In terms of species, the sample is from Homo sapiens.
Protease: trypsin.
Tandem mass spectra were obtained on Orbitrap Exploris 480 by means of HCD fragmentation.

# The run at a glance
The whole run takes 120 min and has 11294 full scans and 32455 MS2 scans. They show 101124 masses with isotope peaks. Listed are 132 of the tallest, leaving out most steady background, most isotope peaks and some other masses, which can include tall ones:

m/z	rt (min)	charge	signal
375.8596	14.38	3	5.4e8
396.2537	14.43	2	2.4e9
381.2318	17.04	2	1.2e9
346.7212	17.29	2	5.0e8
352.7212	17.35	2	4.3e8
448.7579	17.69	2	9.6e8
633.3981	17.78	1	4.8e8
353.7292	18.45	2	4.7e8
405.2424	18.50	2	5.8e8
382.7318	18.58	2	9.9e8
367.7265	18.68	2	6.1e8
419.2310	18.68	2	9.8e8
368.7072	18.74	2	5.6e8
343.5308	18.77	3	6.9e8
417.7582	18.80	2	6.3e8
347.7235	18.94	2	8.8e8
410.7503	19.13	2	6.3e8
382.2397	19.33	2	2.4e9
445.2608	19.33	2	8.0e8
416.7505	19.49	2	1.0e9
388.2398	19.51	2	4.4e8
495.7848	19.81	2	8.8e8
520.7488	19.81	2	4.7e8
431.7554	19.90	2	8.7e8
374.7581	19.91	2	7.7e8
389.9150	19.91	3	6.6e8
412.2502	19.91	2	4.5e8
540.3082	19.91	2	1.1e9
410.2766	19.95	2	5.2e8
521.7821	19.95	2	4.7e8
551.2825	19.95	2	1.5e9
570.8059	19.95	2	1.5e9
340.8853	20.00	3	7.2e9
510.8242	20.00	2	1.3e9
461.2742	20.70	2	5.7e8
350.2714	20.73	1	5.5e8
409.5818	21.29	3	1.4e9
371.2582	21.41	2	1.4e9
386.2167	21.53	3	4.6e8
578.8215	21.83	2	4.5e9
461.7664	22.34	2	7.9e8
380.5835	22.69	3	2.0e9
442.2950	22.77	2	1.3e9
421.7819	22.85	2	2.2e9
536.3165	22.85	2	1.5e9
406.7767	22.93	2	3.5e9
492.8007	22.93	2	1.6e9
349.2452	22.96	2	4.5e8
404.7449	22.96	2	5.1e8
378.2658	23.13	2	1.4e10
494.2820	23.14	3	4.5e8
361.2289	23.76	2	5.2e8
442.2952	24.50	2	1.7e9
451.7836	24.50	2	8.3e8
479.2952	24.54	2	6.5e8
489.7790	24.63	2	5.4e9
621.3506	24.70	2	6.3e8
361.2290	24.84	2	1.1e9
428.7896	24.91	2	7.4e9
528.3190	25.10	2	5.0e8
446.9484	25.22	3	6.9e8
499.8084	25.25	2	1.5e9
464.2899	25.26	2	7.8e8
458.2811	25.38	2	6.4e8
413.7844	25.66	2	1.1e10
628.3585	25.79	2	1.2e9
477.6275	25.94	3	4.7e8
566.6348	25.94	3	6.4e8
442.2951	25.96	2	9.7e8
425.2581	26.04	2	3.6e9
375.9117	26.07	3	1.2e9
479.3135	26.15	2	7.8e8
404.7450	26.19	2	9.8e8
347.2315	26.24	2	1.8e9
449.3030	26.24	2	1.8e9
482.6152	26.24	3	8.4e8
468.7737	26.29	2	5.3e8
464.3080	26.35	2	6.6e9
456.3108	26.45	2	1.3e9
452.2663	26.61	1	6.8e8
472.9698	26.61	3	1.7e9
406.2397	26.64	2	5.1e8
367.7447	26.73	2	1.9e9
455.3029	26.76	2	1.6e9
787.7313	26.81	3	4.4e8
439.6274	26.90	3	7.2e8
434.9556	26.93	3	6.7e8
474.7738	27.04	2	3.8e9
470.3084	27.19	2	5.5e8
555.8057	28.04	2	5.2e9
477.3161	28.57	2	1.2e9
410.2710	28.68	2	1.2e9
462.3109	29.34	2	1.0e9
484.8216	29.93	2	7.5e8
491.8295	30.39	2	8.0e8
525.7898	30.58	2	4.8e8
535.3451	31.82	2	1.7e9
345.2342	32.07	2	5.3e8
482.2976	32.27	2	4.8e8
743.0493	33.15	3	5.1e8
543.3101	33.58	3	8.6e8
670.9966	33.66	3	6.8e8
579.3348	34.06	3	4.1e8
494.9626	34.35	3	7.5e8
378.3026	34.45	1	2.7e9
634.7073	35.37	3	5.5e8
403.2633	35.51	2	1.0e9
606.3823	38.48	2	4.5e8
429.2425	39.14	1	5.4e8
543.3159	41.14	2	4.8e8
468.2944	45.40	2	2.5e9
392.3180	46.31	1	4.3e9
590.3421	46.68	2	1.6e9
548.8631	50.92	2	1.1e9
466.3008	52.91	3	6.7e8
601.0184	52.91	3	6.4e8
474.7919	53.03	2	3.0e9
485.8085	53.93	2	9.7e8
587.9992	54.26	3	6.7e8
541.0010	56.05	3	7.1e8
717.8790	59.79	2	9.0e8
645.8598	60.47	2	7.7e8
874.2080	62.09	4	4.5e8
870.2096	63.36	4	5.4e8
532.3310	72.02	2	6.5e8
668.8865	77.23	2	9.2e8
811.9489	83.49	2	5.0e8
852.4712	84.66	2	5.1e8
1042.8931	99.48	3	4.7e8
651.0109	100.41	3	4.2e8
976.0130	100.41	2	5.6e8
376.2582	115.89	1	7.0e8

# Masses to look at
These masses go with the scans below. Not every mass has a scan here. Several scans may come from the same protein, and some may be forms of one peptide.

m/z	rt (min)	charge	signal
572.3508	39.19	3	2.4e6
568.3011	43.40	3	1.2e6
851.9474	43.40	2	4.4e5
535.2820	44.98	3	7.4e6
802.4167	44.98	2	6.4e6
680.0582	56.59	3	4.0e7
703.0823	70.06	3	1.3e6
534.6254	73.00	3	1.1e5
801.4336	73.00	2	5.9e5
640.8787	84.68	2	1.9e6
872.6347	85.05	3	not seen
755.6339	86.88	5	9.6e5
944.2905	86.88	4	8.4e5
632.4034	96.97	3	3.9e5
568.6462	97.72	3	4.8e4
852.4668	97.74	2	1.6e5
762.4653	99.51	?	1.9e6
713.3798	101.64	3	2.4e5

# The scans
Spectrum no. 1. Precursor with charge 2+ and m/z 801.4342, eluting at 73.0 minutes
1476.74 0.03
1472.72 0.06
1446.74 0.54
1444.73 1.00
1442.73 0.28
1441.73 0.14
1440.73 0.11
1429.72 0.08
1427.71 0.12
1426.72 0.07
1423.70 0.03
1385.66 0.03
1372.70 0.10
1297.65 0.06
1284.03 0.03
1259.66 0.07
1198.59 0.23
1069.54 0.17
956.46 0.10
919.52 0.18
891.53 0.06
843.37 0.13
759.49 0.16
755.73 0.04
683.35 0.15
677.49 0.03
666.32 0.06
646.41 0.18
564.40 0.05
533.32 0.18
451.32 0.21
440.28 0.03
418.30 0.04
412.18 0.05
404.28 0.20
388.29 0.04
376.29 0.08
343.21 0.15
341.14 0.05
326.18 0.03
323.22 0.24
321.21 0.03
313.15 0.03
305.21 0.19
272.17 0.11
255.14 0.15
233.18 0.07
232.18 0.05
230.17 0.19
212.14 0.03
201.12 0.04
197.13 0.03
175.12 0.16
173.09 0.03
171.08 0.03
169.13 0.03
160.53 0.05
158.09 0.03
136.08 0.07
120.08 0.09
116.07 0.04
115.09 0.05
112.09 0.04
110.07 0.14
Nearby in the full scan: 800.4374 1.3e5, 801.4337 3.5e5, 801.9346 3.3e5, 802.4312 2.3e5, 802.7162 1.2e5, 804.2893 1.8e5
Match: [TMTpro]-VQ[Deamidated]LLC[Carbamidomethyl]PGGEAPR [99%]
Source protein: Sclerostin (SOST, Q9BQB4)
Marked peaks: 112.09 (R-NH3 immonium) | 158.09 (y1-NH3) | 175.12 (y1) | 255.14 (y2-NH3) | 272.17 (y2) | 305.21 (intact tag) | 326.18 (y3-NH3) | 341.14 (internal PGGE) | 343.21 (y3) | 376.29 (a1) | 404.28 (b1) | 412.18 (internal PGGEA) | 533.32 (b2) | 646.41 (b3) | 666.32 (y7-NH3) | 683.35 (y7) | 759.49 (b4) | 843.37 (y8) | 891.53 (a5) | 919.52 (b5) | 956.46 (y9) | 1069.54 (y10) | 1198.59 (y11) | 1259.66 (b9)

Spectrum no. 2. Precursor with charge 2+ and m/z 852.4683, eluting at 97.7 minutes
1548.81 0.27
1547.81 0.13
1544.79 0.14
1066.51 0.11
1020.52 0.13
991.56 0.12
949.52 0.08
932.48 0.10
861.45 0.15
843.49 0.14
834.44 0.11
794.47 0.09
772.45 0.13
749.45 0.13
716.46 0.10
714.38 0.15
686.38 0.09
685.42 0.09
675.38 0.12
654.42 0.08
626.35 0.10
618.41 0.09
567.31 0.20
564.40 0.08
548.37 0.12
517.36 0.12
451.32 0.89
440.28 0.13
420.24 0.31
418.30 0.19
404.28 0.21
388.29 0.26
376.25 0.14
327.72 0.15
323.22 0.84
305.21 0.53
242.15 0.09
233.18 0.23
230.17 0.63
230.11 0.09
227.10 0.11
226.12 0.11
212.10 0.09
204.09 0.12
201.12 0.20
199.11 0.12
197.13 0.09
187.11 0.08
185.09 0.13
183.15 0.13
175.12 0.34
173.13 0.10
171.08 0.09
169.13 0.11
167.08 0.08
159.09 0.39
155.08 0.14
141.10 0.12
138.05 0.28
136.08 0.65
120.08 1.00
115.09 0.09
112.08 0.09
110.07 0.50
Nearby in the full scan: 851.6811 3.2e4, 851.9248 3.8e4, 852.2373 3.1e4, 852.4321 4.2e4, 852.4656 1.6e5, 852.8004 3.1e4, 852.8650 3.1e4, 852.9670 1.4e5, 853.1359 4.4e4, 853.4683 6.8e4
Match: [TMTpro]-DFFFASSFK[TMTpro] [99%]
Source protein: Leucine-rich repeat LGI family member 2 (LGI2, Q8N0V4)
Marked peaks: 120.08 (F immonium) | 305.21 (intact tag) | 420.24 (b1) | 451.32 (y1) | 567.31 (b2) | 685.42 (y3) | 686.38 (a3) | 714.38 (b3) | 772.45 (y4) | 843.49 (y5) | 861.45 (b4) | 932.48 (b5)

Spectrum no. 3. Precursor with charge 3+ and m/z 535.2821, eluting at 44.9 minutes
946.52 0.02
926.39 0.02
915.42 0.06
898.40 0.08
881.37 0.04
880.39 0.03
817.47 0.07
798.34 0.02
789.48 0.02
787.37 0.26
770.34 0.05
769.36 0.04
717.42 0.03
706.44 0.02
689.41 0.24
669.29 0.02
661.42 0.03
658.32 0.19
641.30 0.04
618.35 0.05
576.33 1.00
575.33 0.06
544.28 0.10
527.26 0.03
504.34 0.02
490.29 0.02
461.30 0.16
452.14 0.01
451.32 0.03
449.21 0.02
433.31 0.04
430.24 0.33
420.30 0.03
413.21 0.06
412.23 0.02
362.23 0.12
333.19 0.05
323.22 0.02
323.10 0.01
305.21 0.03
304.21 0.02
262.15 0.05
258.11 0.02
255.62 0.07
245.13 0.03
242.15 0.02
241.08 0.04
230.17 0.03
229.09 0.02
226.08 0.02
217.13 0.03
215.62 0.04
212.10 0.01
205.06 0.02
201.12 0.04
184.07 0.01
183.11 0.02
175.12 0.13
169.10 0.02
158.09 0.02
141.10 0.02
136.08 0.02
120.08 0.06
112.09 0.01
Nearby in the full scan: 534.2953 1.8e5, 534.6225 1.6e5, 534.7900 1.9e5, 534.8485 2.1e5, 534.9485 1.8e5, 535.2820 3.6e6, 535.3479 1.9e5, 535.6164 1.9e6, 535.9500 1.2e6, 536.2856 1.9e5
Match: [TMTpro]-GVDLQENNPASR [99%]
Source protein: Ras-related protein Rab-5C (RAB5C, P51148)
Marked peaks: 112.09 (R-NH3 immonium) | 141.10 (internal PA-CO) | 158.09 (y1-NH3) | 169.10 (internal PA) | 175.12 (y1) | 212.10 (internal NP) | 215.62 (y4 2+) | 229.09 (internal NN) | 242.15 (internal LQ) | 245.13 (y2-NH3) | 258.11 (internal QE) | 262.15 (y2) | 305.21 (intact tag) | 333.19 (y3) | 362.23 (b1) | 412.23 (y4-H2O) | 413.21 (y4-NH3) | 430.24 (y4) | 433.31 (a2) | 449.21 (y8-H2O 2+) | 461.30 (b2) | 527.26 (y5-NH3) | 544.28 (y5) | 576.33 (b3) | 641.30 (y6-NH3) | 658.32 (y6) | 661.42 (a4) | 689.41 (b4) | 769.36 (y7-H2O) | 770.34 (y7-NH3) | 787.37 (y7) | 789.48 (a5) | 817.47 (b5) | 898.40 (y8-NH3) | 915.42 (y8) | 946.52 (b6)

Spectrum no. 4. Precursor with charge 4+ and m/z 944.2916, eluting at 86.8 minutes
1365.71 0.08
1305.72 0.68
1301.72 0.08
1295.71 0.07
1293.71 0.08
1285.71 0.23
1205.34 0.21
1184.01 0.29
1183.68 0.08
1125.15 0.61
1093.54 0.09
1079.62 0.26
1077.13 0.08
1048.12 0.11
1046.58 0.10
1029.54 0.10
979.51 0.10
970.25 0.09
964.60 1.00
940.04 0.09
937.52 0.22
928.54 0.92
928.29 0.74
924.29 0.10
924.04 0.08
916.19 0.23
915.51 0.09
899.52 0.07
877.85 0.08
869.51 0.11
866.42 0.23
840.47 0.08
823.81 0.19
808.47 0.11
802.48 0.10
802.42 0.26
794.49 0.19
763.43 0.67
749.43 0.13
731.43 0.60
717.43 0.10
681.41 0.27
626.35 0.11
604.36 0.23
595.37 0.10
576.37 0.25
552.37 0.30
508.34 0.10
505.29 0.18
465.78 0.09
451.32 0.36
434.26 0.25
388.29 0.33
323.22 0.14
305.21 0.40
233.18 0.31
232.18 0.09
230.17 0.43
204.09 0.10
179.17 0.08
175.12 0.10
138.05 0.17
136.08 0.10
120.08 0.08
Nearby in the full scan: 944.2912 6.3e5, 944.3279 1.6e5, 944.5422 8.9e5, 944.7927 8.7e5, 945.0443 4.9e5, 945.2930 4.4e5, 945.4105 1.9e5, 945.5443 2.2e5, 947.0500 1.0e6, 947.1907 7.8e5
Match: [TMTpro]-EAVM[Oxidation]DINK[TMTpro]PGPLFK[TMTpro]PEN[Deamidated]GLLETK[TMTpro] [99%]
Source protein: Vitamin K-dependent protein S (PROS1, P07225)
Marked peaks: 120.08 (F immonium) | 305.21 (intact tag) | 434.26 (b1) | 451.32 (y1) | 505.29 (b2) | 552.37 (y2) | 576.37 (a3) | 604.36 (b3) | 681.41 (y3) | 763.43 (b8 2+) | 794.49 (y4) | 802.42 (b5-CH4SO) | 823.81 (b14 3+) | 840.47 (b10 2+) | 866.42 (b5) | 869.51 (y10 2+) | 915.51 (b6-CH4SO) | 928.29 (p-CH4SO 4+) | 928.54 (p-CH4SO 4+ iso1) | 937.52 (b17 3+) | 940.04 (p-NH3 4+) | 964.60 (y6) | 970.25 (y18 3+) | 979.51 (b6) | 1029.54 (b7-CH4SO) | 1048.12 (y13 2+) | 1079.62 (y7) | 1093.54 (b7) | 1125.15 (y15 2+) | 1305.72 (y9)

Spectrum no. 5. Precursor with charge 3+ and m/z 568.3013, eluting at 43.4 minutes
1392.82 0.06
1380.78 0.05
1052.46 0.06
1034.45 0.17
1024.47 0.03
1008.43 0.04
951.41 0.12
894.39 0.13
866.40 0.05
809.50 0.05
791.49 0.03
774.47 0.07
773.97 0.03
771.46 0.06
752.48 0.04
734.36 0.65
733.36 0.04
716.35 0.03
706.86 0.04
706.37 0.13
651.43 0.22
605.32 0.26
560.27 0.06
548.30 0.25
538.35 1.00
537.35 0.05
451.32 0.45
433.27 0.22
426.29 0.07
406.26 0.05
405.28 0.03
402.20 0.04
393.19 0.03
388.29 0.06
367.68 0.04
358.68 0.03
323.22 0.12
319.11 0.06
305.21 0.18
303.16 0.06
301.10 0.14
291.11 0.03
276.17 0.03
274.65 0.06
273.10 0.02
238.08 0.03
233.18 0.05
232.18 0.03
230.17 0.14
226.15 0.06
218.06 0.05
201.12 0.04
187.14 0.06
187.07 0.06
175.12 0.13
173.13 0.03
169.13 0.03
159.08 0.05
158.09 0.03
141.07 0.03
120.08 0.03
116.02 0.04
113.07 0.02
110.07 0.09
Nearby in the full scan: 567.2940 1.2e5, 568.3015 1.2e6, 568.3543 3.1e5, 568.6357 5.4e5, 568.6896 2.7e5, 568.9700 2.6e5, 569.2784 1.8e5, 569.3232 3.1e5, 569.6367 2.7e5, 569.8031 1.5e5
Match: [TMTpro]-QDGEC[Carbamidomethyl]GTLSK[TMTpro] [99%]
Source protein: Filaggrin-2 (FLG2, Q5D862), a common contaminant
Marked peaks: 141.07 (internal GT-H2O) | 159.08 (internal GT) | 173.13 (internal LS-CO) | 187.07 (internal GE) | 201.12 (internal LS) | 218.06 (internal C[Carbamidomethyl]G) | 301.10 (internal C[Carbamidomethyl]GT-H2O) | 305.21 (intact tag) | 319.11 (internal C[Carbamidomethyl]GT) | 405.28 (a1) | 433.27 (b1) | 451.32 (y1) | 538.35 (y2) | 548.30 (b2) | 605.32 (b3) | 651.43 (y3) | 706.37 (a4) | 716.35 (b4-H2O) | 734.36 (b4) | 752.48 (y4) | 791.49 (y5-H2O) | 809.50 (y5) | 866.40 (a5) | 894.39 (b5) | 951.41 (b6) | 1024.47 (a7) | 1034.45 (b7-H2O) | 1052.46 (b7)

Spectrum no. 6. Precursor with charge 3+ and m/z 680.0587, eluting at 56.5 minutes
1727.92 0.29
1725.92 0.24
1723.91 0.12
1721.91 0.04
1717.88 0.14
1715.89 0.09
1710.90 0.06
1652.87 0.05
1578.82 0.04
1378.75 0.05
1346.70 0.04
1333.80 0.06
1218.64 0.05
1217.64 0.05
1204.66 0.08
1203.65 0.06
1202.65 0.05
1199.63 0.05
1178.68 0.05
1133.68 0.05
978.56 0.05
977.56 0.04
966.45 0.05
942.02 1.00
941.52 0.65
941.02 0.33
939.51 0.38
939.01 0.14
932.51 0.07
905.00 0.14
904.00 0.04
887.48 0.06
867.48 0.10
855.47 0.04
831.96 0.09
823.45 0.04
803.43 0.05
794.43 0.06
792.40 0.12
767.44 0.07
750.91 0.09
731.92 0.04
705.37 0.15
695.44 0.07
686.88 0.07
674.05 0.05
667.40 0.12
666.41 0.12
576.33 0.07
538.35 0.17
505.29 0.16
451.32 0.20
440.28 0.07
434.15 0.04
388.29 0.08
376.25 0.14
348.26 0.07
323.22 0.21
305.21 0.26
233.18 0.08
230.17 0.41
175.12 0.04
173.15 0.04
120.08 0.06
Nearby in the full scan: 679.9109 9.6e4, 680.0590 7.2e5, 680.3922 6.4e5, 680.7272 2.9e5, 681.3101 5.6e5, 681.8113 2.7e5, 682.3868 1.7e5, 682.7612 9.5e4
Match: no reliable match

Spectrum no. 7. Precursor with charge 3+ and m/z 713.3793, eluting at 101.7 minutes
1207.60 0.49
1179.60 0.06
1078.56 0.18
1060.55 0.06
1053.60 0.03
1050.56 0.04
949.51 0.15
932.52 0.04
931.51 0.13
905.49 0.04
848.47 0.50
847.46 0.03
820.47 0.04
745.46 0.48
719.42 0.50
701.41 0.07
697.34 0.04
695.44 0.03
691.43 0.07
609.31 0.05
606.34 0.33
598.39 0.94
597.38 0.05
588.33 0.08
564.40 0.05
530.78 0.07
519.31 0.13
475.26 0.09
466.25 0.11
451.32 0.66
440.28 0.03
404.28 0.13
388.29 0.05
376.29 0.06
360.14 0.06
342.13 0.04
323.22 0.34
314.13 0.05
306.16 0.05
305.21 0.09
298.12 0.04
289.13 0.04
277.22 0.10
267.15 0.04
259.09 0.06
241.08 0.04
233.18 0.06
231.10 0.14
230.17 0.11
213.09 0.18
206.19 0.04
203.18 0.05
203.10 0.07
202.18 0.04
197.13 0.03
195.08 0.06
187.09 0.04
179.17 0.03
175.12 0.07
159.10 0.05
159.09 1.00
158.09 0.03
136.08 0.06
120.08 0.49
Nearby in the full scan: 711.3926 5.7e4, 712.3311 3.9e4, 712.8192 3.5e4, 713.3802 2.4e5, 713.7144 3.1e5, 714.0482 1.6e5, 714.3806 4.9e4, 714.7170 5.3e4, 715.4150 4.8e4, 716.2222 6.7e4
Match: [TMTpro]-VDSLETEEWFFK[TMTpro] [99%]
Source protein: Tyrosine-protein kinase HCK (HCK, P08631)
Marked peaks: 120.08 (F immonium) | 159.09 (W immonium) | 203.10 (internal ET-CO) | 213.09 (internal ET-H2O) | 231.10 (internal ET) | 241.08 (internal EE-H2O) | 259.09 (internal EE) | 305.21 (intact tag) | 342.13 (internal ETE-H2O) | 360.14 (internal ETE) | 376.29 (a1) | 404.28 (b1) | 451.32 (y1) | 519.31 (b2) | 588.33 (b3-H2O) | 598.39 (y2) | 606.34 (b3) | 691.43 (a4) | 701.41 (b4-H2O) | 719.42 (b4) | 745.46 (y3) | 820.47 (a5) | 848.47 (b5) | 931.51 (b6-H2O) | 949.51 (b6) | 1050.56 (a7) | 1060.55 (b7-H2O) | 1078.56 (b7) | 1179.60 (a8) | 1207.60 (b8)

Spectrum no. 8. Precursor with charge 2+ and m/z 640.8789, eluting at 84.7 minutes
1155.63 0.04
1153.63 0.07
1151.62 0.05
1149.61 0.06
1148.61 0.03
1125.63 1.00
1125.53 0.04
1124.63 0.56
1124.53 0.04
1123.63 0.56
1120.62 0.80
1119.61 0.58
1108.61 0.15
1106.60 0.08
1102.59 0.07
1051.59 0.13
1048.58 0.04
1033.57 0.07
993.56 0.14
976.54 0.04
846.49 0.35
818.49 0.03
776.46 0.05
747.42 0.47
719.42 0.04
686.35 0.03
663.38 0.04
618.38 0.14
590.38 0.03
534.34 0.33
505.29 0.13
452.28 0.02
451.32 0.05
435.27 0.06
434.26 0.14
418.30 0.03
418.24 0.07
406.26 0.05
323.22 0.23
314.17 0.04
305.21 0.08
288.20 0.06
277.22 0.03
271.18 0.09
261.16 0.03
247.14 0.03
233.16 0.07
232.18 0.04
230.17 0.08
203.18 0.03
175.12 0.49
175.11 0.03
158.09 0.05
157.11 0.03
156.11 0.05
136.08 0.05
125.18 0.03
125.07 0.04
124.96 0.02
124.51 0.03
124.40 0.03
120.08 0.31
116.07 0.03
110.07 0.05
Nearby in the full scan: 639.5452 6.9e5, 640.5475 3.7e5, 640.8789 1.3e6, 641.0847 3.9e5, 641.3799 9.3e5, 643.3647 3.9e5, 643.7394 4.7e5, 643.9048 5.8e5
Match: [TMTpro]-EAIEVFIR [99%]
Source protein: Guanylate-binding protein 1 (GBP1, P32455)
Marked peaks: 120.08 (F immonium) | 157.11 (y1-H2O) | 158.09 (y1-NH3) | 175.12 (y1) | 271.18 (y2-NH3) | 288.20 (y2) | 305.21 (intact tag) | 314.17 (internal AIE) | 406.26 (a1) | 418.24 (y3-NH3) | 434.26 (b1) | 435.27 (y3) | 505.29 (b2) | 534.34 (y4) | 590.38 (a3) | 618.38 (b3) | 663.38 (y5) | 719.42 (a4) | 747.42 (b4) | 776.46 (y6) | 818.49 (a5) | 846.49 (b5) | 993.56 (b6)

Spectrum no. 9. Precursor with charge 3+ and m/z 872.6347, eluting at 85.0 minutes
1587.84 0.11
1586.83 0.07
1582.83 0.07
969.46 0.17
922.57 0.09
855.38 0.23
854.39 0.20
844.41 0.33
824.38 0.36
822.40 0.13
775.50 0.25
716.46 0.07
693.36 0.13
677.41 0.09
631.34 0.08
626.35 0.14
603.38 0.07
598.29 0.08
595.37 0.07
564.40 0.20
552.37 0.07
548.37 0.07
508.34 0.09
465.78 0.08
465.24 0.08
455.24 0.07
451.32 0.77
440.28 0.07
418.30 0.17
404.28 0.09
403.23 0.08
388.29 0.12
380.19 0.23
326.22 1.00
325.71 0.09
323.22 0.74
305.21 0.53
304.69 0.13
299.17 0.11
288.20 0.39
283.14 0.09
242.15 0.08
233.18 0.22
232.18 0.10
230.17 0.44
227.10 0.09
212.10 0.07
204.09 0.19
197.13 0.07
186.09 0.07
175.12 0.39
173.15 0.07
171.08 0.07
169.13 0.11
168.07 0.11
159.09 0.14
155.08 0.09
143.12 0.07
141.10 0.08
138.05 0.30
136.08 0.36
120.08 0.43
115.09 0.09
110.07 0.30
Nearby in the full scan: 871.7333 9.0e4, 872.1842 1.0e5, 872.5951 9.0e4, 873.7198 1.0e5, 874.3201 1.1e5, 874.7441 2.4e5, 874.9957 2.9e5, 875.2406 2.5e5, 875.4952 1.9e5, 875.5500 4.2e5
Match: unassigned

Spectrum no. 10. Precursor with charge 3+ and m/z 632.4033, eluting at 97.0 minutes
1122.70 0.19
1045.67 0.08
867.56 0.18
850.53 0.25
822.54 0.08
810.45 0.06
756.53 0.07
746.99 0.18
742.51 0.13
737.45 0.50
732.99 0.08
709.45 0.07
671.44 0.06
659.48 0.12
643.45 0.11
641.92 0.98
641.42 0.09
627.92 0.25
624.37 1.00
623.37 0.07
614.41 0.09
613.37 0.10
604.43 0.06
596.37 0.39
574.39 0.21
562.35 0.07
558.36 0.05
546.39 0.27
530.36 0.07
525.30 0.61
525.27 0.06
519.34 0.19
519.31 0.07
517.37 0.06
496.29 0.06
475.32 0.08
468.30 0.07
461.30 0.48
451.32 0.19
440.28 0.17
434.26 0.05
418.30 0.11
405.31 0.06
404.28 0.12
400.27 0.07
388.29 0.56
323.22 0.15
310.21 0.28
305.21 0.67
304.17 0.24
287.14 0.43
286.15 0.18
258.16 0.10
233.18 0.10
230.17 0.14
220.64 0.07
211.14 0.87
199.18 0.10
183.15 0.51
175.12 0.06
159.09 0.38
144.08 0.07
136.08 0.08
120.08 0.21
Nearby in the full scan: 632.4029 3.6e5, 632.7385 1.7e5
Match: [TMTpro]-GYVIIK[TMTpro]PLVWV [99%]
Source protein: Serum amyloid P-component (APCS, P02743)
Marked peaks: 136.08 (Y immonium) | 159.09 (W immonium) | 286.15 (y2-H2O) | 304.17 (y2) | 305.21 (intact tag) | 310.21 (internal PLV) | 496.29 (internal PLVW) | 525.30 (b2) | 596.37 (a3) | 613.37 (y5) | 624.37 (b3) | 641.92 (b6 2+) | 643.45 (internal IK[TMTpro]P) | 659.48 (internal IIK[TMTpro]) | 709.45 (a4) | 737.45 (b4) | 742.51 (internal K[TMTpro]PLV) | 746.99 (b8 2+) | 756.53 (internal IIK[TMTpro]P) | 822.54 (a5) | 850.53 (b5) | 1045.67 (y6)

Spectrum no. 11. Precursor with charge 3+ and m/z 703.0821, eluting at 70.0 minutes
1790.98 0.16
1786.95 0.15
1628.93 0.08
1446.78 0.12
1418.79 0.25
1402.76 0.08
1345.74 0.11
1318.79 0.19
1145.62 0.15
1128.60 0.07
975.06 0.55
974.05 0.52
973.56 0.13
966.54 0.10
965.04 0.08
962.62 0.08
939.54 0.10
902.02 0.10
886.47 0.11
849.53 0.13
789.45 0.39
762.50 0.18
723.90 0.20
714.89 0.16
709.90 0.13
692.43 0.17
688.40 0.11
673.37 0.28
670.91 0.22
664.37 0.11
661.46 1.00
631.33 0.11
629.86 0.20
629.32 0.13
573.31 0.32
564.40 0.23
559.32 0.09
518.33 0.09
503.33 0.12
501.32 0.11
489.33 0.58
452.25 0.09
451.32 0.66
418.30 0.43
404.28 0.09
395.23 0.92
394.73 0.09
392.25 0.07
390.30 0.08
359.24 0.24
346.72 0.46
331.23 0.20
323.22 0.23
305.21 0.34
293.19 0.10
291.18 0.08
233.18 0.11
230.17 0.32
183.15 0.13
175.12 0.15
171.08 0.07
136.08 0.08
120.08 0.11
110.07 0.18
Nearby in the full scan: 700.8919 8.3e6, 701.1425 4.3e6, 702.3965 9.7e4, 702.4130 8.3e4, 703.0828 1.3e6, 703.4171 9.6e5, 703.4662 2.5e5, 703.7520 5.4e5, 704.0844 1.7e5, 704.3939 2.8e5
Match: [TMTpro]-VNRN[Deamidated]NLELSTPLK[TMTpro] [99%]
Source protein: Vitamin K-dependent protein S (PROS1, P07225)
Marked peaks: 305.21 (intact tag) | 331.23 (y3 2+) | 395.23 (b4 2+) | 404.28 (b1) | 451.32 (y1) | 452.25 (b5 2+) | 518.33 (b2) | 564.40 (y2) | 573.31 (b7 2+) | 629.86 (b8 2+) | 661.46 (y3) | 664.37 (b9-H2O 2+) | 673.37 (b9 2+) | 714.89 (b10-H2O 2+) | 723.90 (b10 2+) | 762.50 (y4) | 789.45 (b4) | 849.53 (y5) | 886.47 (b5-NH3) | 962.62 (y6) | 1128.60 (b7-NH3) | 1145.62 (b7) | 1318.79 (y9) | 1345.74 (b9) | 1418.79 (a10) | 1446.78 (b10)

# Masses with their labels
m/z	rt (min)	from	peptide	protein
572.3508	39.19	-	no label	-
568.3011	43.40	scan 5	[TMTpro]-QDGEC[Carbamidomethyl]GTLSK[TMTpro]	FLG2, a contaminant
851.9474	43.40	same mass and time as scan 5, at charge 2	[TMTpro]-QDGEC[Carbamidomethyl]GTLSK[TMTpro]	FLG2, a contaminant
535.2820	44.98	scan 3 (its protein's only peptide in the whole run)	[TMTpro]-GVDLQENNPASR	RAB5C (rests on one peptide)
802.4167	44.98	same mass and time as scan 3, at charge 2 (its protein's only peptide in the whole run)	[TMTpro]-GVDLQENNPASR	RAB5C (rests on one peptide)
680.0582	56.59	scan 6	no label	-
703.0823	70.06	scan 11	[TMTpro]-VNRN[Deamidated]NLELSTPLK[TMTpro]	PROS1
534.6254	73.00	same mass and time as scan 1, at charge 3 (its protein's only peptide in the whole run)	[TMTpro]-VQ[Deamidated]LLC[Carbamidomethyl]PGGEAPR	SOST (rests on one peptide)
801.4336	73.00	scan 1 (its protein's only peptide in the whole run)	[TMTpro]-VQ[Deamidated]LLC[Carbamidomethyl]PGGEAPR	SOST (rests on one peptide)
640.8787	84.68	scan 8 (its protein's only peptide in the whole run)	[TMTpro]-EAIEVFIR	GBP1 (rests on one peptide)
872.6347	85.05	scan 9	no label	-
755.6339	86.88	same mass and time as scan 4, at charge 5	[TMTpro]-EAVM[Oxidation]DINK[TMTpro]PGPLFK[TMTpro]PEN[Deamidated]GLLETK[TMTpro]	PROS1
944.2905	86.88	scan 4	[TMTpro]-EAVM[Oxidation]DINK[TMTpro]PGPLFK[TMTpro]PEN[Deamidated]GLLETK[TMTpro]	PROS1
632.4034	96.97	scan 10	[TMTpro]-GYVIIK[TMTpro]PLVWV	APCS
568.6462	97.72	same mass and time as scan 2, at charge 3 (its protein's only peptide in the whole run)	[TMTpro]-DFFFASSFK[TMTpro]	LGI2 (rests on one peptide)
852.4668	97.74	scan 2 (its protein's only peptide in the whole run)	[TMTpro]-DFFFASSFK[TMTpro]	LGI2 (rests on one peptide)
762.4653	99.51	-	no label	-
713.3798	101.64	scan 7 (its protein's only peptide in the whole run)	[TMTpro]-VDSLETEEWFFK[TMTpro]	HCK (rests on one peptide)

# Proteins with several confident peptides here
- Scans 4 and 11: 2 peptides of Vitamin K-dependent protein S (PROS1, P07225). These scans cover residues 402-424 and 579-591 of its 676 residues.